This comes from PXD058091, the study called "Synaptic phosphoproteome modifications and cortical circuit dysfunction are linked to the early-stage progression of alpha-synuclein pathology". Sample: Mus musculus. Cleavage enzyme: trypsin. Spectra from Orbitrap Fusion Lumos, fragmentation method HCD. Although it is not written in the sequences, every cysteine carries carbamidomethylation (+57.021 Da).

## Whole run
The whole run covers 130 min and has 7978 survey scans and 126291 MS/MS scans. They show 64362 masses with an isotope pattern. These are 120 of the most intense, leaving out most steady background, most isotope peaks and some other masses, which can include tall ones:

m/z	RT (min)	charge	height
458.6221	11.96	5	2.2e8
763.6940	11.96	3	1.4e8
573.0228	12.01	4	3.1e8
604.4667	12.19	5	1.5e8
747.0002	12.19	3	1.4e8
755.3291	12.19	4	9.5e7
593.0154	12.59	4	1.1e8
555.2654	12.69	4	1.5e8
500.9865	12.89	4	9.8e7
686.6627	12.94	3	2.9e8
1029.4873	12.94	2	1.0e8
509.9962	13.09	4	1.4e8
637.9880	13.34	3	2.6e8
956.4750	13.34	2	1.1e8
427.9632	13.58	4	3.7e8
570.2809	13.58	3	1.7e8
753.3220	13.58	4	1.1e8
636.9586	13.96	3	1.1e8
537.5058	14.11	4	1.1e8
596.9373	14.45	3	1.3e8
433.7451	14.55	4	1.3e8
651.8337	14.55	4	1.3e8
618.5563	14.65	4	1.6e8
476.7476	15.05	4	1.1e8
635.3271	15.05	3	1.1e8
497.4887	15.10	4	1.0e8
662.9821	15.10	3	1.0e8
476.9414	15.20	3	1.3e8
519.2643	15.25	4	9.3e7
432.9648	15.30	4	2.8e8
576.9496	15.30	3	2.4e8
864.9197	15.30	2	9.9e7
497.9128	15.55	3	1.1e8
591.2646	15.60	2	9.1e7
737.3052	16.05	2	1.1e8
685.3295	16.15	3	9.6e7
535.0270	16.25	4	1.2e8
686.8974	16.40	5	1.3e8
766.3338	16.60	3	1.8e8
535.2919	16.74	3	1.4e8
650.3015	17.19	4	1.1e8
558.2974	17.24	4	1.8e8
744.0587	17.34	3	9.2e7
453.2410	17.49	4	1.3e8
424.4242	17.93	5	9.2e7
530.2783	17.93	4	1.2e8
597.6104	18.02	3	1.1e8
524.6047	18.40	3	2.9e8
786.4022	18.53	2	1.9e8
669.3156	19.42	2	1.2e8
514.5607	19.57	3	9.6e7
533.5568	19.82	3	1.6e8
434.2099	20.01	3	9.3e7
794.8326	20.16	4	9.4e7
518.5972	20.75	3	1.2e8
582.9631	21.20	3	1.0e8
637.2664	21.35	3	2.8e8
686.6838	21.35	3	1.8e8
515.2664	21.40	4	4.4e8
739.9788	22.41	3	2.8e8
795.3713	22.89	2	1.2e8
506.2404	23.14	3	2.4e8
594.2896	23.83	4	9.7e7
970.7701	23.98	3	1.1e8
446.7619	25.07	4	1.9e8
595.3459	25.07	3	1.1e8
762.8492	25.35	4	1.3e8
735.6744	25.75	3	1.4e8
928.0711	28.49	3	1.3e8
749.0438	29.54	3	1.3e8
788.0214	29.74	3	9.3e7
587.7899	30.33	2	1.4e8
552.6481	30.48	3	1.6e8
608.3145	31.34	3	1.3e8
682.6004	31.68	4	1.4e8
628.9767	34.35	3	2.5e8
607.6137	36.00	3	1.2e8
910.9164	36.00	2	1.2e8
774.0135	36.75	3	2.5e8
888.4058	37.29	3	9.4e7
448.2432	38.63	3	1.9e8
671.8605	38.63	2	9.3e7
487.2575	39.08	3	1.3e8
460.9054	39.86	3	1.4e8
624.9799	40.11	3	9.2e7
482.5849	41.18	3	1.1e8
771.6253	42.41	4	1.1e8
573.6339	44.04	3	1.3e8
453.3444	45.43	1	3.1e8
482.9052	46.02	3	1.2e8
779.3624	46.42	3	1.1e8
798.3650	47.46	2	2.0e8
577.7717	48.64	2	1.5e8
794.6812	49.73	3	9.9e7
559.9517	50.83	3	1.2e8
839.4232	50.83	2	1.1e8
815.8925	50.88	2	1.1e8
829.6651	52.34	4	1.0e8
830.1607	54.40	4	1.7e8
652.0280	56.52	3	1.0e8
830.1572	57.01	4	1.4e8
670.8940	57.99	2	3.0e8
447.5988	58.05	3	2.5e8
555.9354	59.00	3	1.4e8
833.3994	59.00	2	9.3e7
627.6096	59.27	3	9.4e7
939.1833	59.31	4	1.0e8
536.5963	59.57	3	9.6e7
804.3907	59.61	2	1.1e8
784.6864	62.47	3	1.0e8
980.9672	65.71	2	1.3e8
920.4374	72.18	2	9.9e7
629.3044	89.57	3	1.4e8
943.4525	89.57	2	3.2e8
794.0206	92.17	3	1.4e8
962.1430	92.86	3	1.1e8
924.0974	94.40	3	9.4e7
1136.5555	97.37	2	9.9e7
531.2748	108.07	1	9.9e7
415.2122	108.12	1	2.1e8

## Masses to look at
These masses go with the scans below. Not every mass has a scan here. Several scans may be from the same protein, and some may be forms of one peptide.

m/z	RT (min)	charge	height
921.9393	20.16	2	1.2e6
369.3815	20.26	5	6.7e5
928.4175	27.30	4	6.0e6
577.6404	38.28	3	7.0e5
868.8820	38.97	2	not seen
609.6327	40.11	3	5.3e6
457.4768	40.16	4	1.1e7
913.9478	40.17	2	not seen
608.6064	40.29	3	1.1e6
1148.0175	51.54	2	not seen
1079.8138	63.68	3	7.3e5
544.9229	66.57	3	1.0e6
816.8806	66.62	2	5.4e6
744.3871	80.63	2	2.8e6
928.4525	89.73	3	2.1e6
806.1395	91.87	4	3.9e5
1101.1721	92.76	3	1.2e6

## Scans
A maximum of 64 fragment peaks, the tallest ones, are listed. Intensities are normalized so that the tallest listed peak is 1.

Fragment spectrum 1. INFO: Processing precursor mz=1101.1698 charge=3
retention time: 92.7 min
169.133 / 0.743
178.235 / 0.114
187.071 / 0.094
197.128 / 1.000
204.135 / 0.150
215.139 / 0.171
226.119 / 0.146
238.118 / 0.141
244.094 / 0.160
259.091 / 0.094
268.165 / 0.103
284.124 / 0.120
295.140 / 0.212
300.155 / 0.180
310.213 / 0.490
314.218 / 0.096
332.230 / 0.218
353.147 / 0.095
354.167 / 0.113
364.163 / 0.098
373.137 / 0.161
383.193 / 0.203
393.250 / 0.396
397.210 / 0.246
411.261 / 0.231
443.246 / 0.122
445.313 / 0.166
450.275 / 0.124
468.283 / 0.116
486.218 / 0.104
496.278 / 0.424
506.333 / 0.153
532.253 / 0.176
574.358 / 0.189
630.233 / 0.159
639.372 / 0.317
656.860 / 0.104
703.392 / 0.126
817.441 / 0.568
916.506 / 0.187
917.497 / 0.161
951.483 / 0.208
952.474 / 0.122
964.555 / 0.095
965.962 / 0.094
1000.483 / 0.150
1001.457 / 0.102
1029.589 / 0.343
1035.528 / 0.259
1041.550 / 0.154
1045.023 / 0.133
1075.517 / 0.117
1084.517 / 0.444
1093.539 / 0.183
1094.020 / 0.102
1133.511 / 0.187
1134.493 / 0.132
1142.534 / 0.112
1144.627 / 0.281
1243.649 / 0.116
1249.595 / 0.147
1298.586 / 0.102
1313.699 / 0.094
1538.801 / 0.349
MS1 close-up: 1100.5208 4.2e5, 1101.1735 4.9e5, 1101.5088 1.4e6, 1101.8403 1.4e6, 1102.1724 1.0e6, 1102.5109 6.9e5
Ion assignments: y2 204.135, y3 332.230, y4 445.313, y5 574.358, y6 703.392, y7 817.441, y8 916.506, y9 1029.589, y10 1144.627, y26³⁺ 1001.457, b2 187.071, b3 300.155, b4 397.210, b5 496.278, y3-H2O 314.218, y12-H3PO4²⁺ 656.860, y14-H3PO4 1538.801, y17-H3PO4²⁺ 965.962, y20-H3PO4²⁺ 1133.511, a5 468.283, DPA internal 284.124, LPV internal 310.213, NEE internal 373.137, PVIT internal 411.261, NEEL internal 486.218, PVITID internal 639.372
Match: ADLPVITIDPAS(ph)PQS(ph)PES(ph)VDLVNEELKGK (low) / ADLPVIT(ph)IDPASPQS(ph)PES(ph)VDLVNEELKGK (low)

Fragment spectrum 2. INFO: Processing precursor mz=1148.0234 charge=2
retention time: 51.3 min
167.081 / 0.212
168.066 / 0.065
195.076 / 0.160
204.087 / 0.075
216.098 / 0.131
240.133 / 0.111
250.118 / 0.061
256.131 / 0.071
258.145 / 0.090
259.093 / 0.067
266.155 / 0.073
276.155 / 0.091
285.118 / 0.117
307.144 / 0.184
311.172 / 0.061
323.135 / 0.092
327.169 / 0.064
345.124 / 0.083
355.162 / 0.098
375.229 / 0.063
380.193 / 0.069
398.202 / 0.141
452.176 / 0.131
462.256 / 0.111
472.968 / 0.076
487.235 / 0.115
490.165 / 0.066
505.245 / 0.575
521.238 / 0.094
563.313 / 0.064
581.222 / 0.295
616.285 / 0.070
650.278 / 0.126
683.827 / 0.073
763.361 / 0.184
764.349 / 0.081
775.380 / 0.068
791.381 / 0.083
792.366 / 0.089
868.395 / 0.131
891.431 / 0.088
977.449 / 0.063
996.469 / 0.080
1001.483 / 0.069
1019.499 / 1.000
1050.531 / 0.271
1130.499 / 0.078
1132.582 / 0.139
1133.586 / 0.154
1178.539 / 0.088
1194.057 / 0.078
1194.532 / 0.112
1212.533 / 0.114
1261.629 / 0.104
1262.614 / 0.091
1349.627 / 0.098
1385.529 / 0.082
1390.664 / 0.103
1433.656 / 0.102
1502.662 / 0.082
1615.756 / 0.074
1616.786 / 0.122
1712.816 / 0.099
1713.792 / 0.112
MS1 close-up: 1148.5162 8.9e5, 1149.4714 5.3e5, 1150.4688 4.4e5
Ion assignments: y2 276.155, y3 375.229, y4 462.256, y10 1019.499, y11 1132.582, y12 1261.629, y13 1390.664, b2 216.098, y2-H2O 258.145, y10-H2O 1001.483, y17-H3PO4²⁺ 891.431, b3-H2O 285.118, b4-H2O 398.202, PQE internal 355.162, y11 isotope 1133.586
Match: QSSLPS(ph)PQEELPSSNATSVEK (high)

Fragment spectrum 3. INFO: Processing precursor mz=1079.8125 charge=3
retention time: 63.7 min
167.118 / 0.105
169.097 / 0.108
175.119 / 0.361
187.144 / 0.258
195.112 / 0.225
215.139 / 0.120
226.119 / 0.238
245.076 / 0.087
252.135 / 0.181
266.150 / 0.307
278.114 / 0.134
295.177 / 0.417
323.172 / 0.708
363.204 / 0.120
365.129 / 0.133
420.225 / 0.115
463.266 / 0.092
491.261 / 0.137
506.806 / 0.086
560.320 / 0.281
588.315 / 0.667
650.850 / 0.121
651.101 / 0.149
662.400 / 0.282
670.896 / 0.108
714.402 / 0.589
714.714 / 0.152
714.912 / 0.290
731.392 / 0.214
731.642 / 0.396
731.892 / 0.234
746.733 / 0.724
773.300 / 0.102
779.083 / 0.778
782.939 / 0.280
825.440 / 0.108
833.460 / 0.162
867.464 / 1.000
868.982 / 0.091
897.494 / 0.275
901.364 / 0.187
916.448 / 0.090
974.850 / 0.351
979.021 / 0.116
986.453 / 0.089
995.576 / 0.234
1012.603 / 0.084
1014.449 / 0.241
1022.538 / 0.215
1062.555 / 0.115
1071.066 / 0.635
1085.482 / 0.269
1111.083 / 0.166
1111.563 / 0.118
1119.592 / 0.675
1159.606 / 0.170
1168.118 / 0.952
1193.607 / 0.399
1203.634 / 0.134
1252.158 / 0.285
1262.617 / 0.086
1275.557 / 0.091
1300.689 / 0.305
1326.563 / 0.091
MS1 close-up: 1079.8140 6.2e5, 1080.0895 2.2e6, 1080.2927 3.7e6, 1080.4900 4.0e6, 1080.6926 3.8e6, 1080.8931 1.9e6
Ion assignments: y1 175.119, y7 825.440, y11 1193.607, b2 215.139, y11-H2O²⁺ 588.315, y12-H3PO4 1262.617, y17-H3PO4²⁺ 916.448, a2 187.144
Match: TLYNVEEEDNTPSTHFS(ph)PPSSPSMVVHR (low)

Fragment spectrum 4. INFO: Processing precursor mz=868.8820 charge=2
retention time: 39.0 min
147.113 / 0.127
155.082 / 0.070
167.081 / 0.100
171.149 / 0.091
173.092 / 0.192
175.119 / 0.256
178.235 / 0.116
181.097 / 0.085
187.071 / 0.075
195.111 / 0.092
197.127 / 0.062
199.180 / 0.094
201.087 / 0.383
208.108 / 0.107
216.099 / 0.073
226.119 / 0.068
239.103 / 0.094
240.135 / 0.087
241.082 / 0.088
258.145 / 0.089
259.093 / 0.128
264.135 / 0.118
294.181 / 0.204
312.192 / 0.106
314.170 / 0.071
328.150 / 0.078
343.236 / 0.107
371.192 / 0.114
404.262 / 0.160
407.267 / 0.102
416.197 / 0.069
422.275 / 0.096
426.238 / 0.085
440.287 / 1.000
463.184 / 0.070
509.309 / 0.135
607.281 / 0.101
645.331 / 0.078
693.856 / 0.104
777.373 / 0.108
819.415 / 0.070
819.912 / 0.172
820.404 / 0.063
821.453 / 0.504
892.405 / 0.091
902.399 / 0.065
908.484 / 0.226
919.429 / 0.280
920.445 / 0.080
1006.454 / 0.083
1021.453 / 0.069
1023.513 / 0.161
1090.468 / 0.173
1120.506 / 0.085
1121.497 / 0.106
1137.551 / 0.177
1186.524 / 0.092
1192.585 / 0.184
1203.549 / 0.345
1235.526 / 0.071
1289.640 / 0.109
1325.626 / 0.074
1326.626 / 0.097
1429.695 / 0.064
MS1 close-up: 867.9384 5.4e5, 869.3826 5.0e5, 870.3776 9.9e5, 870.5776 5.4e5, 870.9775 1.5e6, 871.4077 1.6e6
Ion assignments: y1 147.113, y3 343.236, y4 440.287, y5 607.281, y8 919.429, y9 1006.454, y10 1121.497, y11 1235.526, b2 201.087, b3 314.170, b4 371.192, y4-H2O 422.275, y5-H3PO4 509.309, y8-H3PO4 821.453, y8-NH3 902.399, y9-H3PO4 908.484, y10-H3PO4 1023.513, y11-H3PO4 1137.551, y13-H3PO4 1325.626, a2 173.092, PP internal 195.111, PV internal 197.127, SQ internal 216.099, PPV internal 294.181, LGMN internal 416.197, y13-H3PO4 isotope 1326.626
Match: AELGMNDSPSQS(ph)PPVK (very high)

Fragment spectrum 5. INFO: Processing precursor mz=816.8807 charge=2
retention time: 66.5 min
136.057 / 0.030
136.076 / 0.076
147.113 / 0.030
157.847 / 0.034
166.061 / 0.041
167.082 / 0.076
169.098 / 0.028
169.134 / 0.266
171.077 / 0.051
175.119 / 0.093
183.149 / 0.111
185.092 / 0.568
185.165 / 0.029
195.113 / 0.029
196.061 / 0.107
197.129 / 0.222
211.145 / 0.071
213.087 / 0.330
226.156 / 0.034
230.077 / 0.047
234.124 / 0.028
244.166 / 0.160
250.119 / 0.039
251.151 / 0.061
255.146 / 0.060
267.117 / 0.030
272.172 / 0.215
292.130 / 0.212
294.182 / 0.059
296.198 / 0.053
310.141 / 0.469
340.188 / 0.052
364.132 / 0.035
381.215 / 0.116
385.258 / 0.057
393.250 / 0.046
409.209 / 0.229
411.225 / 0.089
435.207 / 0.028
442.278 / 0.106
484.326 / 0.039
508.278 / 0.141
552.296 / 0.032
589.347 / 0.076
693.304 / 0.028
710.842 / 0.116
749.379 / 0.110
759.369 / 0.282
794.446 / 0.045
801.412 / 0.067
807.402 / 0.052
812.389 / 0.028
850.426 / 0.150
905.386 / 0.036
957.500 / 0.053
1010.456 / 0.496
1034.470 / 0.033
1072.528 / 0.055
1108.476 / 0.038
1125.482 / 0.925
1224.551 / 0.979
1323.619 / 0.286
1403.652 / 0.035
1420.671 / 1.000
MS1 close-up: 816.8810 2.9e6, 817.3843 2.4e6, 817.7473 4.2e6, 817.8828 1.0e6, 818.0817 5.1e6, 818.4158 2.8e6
Ion assignments: y1 175.119, y2 272.172, y3 385.258, y4 442.278, y5 589.347, y6 749.379, y7 850.426, y8 1010.456, y9 1125.482, y10 1224.551, y11 1323.619, y12 1420.671, y12²⁺ 710.842, y13²⁺ 759.369, b2 213.087, b3 310.141, b4 409.209, b5 508.278, y2-NH3 255.146, y12-NH3 1403.652, b3-H2O 292.130, a2 185.092, a4 381.215, PV-CO internal 169.134, LP-CO internal 183.149, PP internal 195.113, PV internal 197.129, LP internal 211.145, PPV internal 294.182, PVV internal 296.198, PPVV internal 393.250, PVVD internal 411.225
Match: DPPVVDCTCFGLPR (very high)

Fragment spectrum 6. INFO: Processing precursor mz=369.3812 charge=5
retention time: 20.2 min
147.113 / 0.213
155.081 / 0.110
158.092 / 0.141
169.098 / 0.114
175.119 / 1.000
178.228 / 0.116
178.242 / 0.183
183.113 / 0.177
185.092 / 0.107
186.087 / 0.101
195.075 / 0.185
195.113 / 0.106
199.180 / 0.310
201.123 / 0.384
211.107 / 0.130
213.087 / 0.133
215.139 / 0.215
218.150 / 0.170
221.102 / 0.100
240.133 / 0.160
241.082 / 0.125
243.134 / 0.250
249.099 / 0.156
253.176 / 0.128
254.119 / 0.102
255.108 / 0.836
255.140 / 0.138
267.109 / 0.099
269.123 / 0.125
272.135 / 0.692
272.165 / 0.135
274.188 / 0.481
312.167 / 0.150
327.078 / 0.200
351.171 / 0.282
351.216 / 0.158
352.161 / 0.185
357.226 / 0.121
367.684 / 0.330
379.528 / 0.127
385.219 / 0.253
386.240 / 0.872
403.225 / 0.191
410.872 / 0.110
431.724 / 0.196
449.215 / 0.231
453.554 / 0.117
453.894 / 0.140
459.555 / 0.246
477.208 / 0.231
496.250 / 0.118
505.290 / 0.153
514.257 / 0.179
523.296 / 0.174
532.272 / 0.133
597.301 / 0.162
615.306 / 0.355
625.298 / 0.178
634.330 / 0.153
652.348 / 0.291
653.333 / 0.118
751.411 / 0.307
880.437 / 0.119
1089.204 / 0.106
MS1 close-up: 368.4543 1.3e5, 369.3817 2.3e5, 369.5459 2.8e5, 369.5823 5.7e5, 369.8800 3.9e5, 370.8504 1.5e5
Ion assignments: y1 175.119, y2 274.188, y3 403.225, y4 532.272, b2 272.135, b3 385.219, b4 514.257, y1-NH3 158.092, y5-CH4SO 615.306, b2-NH3 255.108, b4-H2O 496.250, b5-H2O 625.298, a3 357.226
Match: DRLEEVREHM(ox)EEVR (very high)

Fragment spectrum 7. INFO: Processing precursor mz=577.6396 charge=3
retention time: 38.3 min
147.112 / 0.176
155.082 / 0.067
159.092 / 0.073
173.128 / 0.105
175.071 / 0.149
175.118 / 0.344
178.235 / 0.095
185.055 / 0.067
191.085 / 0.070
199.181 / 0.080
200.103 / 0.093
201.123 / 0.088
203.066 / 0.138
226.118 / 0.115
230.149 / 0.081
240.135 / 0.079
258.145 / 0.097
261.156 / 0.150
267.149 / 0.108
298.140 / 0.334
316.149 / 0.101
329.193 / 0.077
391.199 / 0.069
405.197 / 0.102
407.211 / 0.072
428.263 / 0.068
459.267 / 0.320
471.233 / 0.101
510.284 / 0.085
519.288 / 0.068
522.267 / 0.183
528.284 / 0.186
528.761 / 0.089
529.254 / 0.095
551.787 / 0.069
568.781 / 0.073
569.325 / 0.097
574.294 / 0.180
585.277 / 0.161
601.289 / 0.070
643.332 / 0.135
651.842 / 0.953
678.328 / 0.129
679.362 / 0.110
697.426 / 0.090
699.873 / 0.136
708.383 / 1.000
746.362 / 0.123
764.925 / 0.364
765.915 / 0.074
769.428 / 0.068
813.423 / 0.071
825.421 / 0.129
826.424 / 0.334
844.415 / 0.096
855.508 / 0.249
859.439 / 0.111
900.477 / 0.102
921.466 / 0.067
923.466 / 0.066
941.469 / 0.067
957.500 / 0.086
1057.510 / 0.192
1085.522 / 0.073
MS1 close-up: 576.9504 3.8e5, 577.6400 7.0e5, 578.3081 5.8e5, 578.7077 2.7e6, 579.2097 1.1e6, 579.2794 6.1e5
Ion assignments: y1 175.118, y4 459.267, y5 574.294, y9²⁺ 551.787, y11²⁺ 651.842, y12²⁺ 708.383, y13²⁺ 764.925, y13³⁺ 510.284, b2 203.066, b3 316.149, b8 900.477, y7-H2O 813.423, y7-H2O²⁺ 407.211, y9-NH3 1085.522, y11-NH3²⁺ 643.332, y12-NH3²⁺ 699.873, b2-H2O 185.055, b3-H2O 298.140, a2 175.071, SL-CO internal 173.128, SL internal 201.123, EK-CO internal 230.149, EK-H2O internal 240.135, EK internal 258.145
Match: DSLISIRDEKDGLNR (very high)

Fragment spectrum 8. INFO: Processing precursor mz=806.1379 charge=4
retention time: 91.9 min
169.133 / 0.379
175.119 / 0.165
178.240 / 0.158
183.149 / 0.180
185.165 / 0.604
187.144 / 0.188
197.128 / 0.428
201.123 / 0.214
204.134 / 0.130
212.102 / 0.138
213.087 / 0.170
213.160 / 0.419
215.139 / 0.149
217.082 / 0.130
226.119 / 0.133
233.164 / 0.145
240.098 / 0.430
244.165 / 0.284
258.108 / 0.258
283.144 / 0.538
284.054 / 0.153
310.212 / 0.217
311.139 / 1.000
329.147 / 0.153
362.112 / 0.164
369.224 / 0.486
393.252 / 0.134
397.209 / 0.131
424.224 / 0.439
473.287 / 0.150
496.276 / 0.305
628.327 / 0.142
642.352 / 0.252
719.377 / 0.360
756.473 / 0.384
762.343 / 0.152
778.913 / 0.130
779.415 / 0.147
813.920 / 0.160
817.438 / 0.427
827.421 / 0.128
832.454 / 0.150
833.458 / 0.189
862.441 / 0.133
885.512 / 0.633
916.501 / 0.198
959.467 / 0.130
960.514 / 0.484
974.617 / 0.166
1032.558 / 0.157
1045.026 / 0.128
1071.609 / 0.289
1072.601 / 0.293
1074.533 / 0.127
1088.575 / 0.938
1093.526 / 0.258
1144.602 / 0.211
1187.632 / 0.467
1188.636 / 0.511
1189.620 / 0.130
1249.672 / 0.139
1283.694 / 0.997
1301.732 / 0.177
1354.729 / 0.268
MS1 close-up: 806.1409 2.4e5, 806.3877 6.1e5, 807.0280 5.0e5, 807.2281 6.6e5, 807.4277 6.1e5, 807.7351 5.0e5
Ion assignments: y2 204.134, y7 817.438, y8 916.501, y14²⁺ 778.913, b4 397.209, b5 496.276, y20-H3PO4²⁺ 1093.526, y14²⁺ isotope 779.415
Match: ADLPVITIDPAS(ph)PQS(ph)PESVDLVNEELKGK (moderate)

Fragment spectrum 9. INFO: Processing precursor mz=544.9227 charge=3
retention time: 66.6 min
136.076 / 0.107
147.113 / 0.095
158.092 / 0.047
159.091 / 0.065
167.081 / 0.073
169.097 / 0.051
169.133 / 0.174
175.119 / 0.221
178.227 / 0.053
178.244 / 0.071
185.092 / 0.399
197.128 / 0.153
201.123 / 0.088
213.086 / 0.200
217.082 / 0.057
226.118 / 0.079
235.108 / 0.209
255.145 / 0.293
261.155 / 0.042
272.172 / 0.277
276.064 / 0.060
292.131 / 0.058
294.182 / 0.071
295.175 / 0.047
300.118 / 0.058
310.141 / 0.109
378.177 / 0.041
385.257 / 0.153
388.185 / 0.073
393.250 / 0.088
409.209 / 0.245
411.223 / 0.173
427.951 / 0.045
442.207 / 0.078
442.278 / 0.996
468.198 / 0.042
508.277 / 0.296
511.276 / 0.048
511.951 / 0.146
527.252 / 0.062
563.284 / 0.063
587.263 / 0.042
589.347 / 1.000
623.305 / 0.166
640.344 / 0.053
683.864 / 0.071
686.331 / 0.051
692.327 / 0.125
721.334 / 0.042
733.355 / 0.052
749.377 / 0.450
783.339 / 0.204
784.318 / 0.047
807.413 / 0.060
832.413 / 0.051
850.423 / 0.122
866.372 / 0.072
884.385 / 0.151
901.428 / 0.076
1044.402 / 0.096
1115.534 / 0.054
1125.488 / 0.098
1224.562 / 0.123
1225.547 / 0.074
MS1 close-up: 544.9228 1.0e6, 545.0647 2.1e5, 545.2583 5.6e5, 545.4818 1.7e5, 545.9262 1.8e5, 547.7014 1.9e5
Same neutral mass as scan 5, at another charge and at about the same time. The peaks in common include that scan's y2, y3, y4, y5, y6, y7, y9 and y10.
Ion assignments: y1 175.119, y2 272.172, y3 385.257, y4 442.278, y5 589.347, y5²⁺ 295.175, y6 749.377, y7 850.423, y9 1125.488, y10 1224.562, b2 213.086, b3 310.141, b4 409.209, b5 508.277, b6 623.305, b7 783.339, b8 884.385, y1-NH3 158.092, y2-NH3 255.145, y7-H2O 832.413, b3-H2O 292.131, b8-H2O 866.372, a2 185.092, PV-CO internal 169.133, PV internal 197.128, DC internal 276.064, PPV internal 294.182, PPVV internal 393.250, PVVD internal 411.223
Match: DPPVVDCTCFGLPR (very high)

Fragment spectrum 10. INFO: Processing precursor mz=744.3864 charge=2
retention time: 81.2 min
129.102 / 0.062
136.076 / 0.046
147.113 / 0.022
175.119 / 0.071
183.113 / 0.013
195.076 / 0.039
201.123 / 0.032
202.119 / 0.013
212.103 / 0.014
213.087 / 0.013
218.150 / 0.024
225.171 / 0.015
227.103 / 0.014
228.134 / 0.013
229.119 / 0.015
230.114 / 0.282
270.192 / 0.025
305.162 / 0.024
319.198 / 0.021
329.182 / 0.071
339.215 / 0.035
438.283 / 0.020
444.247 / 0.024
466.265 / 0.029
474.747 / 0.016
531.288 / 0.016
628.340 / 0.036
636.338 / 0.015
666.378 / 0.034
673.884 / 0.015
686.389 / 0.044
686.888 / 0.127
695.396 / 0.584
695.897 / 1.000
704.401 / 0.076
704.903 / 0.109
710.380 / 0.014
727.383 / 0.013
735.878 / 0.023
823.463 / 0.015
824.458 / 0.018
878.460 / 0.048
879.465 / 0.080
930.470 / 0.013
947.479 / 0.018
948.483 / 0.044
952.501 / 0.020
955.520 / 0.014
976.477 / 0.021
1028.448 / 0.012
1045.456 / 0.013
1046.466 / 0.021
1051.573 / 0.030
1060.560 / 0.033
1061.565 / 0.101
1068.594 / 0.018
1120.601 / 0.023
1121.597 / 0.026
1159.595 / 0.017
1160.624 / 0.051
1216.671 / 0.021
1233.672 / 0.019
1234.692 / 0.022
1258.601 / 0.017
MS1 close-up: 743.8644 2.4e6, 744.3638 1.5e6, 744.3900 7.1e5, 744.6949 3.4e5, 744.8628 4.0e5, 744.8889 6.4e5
Ion assignments: y1 175.119, y6 710.380, y7 823.463, y8 952.501, y9 1051.573, b2 270.192, y2-NH3 305.162, y10-H3PO4 1120.601, y11-H3PO4 1233.672, b3-H3PO4 339.215, b4-H3PO4 438.283, b9-H3PO4 955.520, b10-H3PO4 1068.594, precursor-H3PO4²⁺ 695.396, precursor-NH3²⁺ 735.878, y10-H3PO4 isotope 1121.597
Match: RLS(ph)VELTSSLFR (very high)

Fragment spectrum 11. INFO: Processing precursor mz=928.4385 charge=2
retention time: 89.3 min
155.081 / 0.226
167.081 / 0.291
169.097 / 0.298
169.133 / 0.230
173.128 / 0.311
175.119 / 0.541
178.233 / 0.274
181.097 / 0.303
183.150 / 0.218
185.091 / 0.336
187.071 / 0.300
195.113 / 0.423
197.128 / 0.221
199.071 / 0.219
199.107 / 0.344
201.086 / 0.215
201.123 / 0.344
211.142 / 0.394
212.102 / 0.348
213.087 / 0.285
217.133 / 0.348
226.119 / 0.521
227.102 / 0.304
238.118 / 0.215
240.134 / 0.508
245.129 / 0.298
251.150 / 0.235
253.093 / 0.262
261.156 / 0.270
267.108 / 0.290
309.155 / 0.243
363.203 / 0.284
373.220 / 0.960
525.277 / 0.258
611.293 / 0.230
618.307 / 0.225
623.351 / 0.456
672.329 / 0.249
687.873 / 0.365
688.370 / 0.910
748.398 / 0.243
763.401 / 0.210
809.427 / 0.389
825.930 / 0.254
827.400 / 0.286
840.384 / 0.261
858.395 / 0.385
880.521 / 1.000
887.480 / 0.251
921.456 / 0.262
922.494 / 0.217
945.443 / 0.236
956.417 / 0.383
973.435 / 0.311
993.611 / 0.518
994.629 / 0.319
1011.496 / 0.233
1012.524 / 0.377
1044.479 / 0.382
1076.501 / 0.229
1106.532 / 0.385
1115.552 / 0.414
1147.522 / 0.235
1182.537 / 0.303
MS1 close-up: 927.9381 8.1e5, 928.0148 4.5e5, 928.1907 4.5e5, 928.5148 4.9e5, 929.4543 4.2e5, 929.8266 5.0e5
Ion assignments: -
Match: unidentified

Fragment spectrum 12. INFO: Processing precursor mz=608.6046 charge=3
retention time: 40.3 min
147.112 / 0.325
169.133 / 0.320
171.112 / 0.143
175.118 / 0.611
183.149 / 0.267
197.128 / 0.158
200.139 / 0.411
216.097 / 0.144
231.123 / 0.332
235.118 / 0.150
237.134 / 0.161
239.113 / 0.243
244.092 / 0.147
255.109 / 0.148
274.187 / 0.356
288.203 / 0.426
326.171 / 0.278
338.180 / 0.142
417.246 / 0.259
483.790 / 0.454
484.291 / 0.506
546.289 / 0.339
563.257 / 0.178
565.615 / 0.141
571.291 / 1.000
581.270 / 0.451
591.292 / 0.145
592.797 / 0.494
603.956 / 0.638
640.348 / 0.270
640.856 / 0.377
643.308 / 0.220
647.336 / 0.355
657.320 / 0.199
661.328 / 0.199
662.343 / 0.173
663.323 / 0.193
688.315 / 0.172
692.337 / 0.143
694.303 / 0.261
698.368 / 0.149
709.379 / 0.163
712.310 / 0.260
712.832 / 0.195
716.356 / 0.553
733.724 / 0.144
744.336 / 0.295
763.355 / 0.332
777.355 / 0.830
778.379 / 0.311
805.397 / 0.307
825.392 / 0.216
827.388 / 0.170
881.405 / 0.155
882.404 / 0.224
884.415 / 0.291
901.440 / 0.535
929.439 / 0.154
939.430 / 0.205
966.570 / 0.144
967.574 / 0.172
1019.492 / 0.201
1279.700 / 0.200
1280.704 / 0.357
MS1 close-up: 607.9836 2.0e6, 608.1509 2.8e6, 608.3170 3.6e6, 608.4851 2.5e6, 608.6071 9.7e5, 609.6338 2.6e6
Ion assignments: y1 175.118, y2 288.203, y3 417.246, y4 546.289, y5 647.336, b2 244.092, b5 581.270, b6 712.310, b7 825.392, b8 882.404, y6-H3PO4 716.356, y8-H3PO4 901.440, y12-H3PO4²⁺ 692.337, b5-H2O 563.257, b6-H2O 694.303, a2 216.097, VHT internal 338.180
Match: NEVHTMLGQS(ph)TEEIR (very high)

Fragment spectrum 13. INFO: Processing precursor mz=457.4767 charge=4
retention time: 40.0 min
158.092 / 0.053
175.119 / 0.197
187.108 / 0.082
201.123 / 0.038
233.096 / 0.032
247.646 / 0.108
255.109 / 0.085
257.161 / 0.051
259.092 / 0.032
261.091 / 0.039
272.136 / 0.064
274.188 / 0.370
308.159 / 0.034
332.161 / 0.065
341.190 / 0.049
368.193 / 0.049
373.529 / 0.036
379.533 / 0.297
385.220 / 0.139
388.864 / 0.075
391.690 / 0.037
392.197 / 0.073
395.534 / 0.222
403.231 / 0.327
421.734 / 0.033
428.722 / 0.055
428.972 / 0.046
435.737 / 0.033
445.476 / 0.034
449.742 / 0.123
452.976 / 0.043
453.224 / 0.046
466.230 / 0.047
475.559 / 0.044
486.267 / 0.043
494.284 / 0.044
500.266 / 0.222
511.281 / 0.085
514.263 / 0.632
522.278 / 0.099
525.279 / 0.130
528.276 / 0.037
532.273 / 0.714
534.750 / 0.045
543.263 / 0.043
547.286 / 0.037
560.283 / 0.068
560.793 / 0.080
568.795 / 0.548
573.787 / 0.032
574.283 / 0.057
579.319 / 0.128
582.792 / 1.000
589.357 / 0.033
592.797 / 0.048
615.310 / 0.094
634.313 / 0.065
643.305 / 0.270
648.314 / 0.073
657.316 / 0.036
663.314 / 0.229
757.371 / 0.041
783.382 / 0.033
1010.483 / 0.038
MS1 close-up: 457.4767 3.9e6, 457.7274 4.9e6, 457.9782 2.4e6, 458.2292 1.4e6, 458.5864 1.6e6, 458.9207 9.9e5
Against scan 6, the neutral mass is about 15.99 Da lighter. Recurring here: that scan's b2, b3, b4, y1, y2, y3 and y4.
Ion assignments: y1 175.119, y2 274.188, y3 403.231, y4 532.273, y5 663.314, y5²⁺ 332.161, y8²⁺ 543.263, y9²⁺ 592.797, y9³⁺ 395.534, y10²⁺ 657.316, y13⁴⁺ 428.722, b2 272.136, b3 385.220, b4 514.263, b5 643.305, b7²⁺ 449.742, b9²⁺ 582.792, b9³⁺ 388.864, b10²⁺ 648.314, b11³⁺ 475.559, y1-NH3 158.092, y2-NH3 257.161, y8-NH3²⁺ 534.750, b2-NH3 255.109, b3-NH3 368.193, b8-NH3 1010.483, b9-H2O²⁺ 573.787, b9-NH3²⁺ 574.283, a4 486.267, a5 615.310, precursor-H2O⁴⁺ 452.976, precursor-NH3⁴⁺ 453.224, ME-CO internal 233.096, EE internal 259.092, ME internal 261.091, VREH internal 522.278, RLEE internal 528.276, y13⁴⁺ isotope 428.972
Match: DRLEEVREHMEEVR (very high)

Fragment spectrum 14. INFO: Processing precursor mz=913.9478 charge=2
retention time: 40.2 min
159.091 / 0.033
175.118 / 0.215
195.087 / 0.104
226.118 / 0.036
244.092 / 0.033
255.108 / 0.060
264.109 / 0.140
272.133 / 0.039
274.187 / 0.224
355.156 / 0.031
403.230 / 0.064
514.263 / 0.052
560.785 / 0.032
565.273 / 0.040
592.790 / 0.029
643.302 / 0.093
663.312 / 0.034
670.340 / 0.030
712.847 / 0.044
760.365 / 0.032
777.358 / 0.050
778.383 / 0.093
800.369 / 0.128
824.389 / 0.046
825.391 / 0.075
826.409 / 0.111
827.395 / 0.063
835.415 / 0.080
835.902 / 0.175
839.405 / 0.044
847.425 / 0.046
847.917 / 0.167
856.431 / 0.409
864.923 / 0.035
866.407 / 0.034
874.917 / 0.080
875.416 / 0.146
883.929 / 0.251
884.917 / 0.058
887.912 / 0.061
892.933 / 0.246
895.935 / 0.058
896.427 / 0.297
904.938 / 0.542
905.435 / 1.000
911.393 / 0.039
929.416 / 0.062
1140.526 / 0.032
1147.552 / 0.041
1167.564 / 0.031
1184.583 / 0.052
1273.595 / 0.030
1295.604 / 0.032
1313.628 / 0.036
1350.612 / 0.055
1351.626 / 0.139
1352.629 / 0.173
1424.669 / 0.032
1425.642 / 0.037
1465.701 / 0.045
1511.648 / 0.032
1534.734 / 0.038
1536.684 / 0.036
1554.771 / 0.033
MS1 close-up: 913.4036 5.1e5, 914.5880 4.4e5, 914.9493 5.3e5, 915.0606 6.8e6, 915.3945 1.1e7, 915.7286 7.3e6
Same neutral mass as scan 13, in a different charge state and at about the same time. Shared peaks include that scan's b2, b4, b5, y1, y2, y3, y5 and y9²⁺.
Ion assignments: y1 175.118, y2 274.187, y3 403.230, y5 663.312, y6 800.369, y7 929.416, y9 1184.583, y9²⁺ 592.790, y10 1313.628, y12²⁺ 778.383, y13²⁺ 856.431, b2 272.133, b4 514.263, b5 643.302, b10 1295.604, b11 1424.669, b11²⁺ 712.847, b12²⁺ 777.358, y7-H2O 911.393, y9-NH3 1167.564, y11-NH3 1425.642, y13-H2O²⁺ 847.425, y13-NH3²⁺ 847.917, b2-NH3 255.108, b9-NH3 1147.552, b12-NH3 1536.684, precursor-H2O²⁺ 904.938, precursor-NH3²⁺ 905.435
Match: DRLEEVREHMEEVR (very high)

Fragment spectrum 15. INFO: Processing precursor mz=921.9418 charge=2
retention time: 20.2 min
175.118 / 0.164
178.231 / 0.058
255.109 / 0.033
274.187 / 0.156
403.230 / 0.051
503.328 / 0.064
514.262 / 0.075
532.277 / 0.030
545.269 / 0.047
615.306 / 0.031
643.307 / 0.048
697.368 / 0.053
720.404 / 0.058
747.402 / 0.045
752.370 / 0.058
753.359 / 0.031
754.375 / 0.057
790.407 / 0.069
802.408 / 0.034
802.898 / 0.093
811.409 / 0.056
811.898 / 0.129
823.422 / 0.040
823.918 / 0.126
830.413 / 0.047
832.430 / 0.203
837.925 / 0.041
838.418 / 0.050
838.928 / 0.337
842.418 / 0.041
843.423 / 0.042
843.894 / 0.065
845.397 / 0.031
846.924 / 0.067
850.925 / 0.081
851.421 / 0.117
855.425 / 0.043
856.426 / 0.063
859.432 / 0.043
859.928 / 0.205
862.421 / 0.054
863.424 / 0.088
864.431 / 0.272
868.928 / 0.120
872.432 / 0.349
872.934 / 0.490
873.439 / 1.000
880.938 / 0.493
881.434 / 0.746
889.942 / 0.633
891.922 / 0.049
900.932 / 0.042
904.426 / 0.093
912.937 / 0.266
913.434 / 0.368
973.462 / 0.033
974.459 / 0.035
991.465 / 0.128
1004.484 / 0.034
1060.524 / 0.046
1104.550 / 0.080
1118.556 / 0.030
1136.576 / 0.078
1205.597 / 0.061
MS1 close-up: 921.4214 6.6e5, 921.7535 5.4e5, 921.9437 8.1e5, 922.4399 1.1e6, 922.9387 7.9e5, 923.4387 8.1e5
Same neutral mass as scan 6, at another charge and at about the same time. The peaks in common include scan 6's b4, y1, y2, y3 and y4.
Ion assignments: y1 175.118, y2 274.187, y3 403.230, y4 532.277, y13²⁺ 864.431, b4 514.262, b5 643.307, y6-CH4SO 752.370, y9-CH4SO 1136.576, y13-CH4SO²⁺ 832.430, y13-H2O²⁺ 855.425, b2-NH3 255.109, b7-NH3 881.434, a5 615.306, precursor-CH4SO²⁺ 889.942, precursor-H2O²⁺ 912.937, precursor-NH3²⁺ 913.434
Match: DRLEEVREHM(ox)EEVR (very high)

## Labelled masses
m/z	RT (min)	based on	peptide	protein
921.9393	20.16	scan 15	DRLEEVREHM(ox)EEVR	Apoe
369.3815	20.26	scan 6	DRLEEVREHM(ox)EEVR	Apoe
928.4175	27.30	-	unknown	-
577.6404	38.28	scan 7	DSLISIRDEKDGLNR	Grm1
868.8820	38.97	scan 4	AELGMNDSPSQS(ph)PPVK	Acss2
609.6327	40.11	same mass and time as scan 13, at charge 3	DRLEEVREHMEEVR	Apoe
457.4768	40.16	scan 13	DRLEEVREHMEEVR	Apoe
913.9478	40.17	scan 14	DRLEEVREHMEEVR	Apoe
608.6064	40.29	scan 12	NEVHTMLGQS(ph)TEEIR	Apoe
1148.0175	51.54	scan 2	QSSLPS(ph)PQEELPSSNATSVEK	Usp35
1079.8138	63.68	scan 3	TLYNVEEEDNTPSTHFS(ph)PPSSPSMVVHR (uncertain)	Grm1, if the peptide is right
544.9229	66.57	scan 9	DPPVVDCTCFGLPR	Slc17a7
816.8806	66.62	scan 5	DPPVVDCTCFGLPR	Slc17a7
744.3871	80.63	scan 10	RLS(ph)VELTSSLFR	Ctnnb1
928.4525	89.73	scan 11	unknown	-
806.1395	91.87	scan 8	ADLPVITIDPAS(ph)PQS(ph)PESVDLVNEELKGK (uncertain)	Slc9a1, if the peptide is right
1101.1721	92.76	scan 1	ADLPVITIDPAS(ph)PQS(ph)PES(ph)VDLVNEELKGK (site uncertain)	Slc9a1

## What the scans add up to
- Scans 6, 12, 13, 14 and 15: 2 peptides of Apolipoprotein E (Apoe, P08226). These scans cover residues 130-144 and 237-250 of its 311 residues.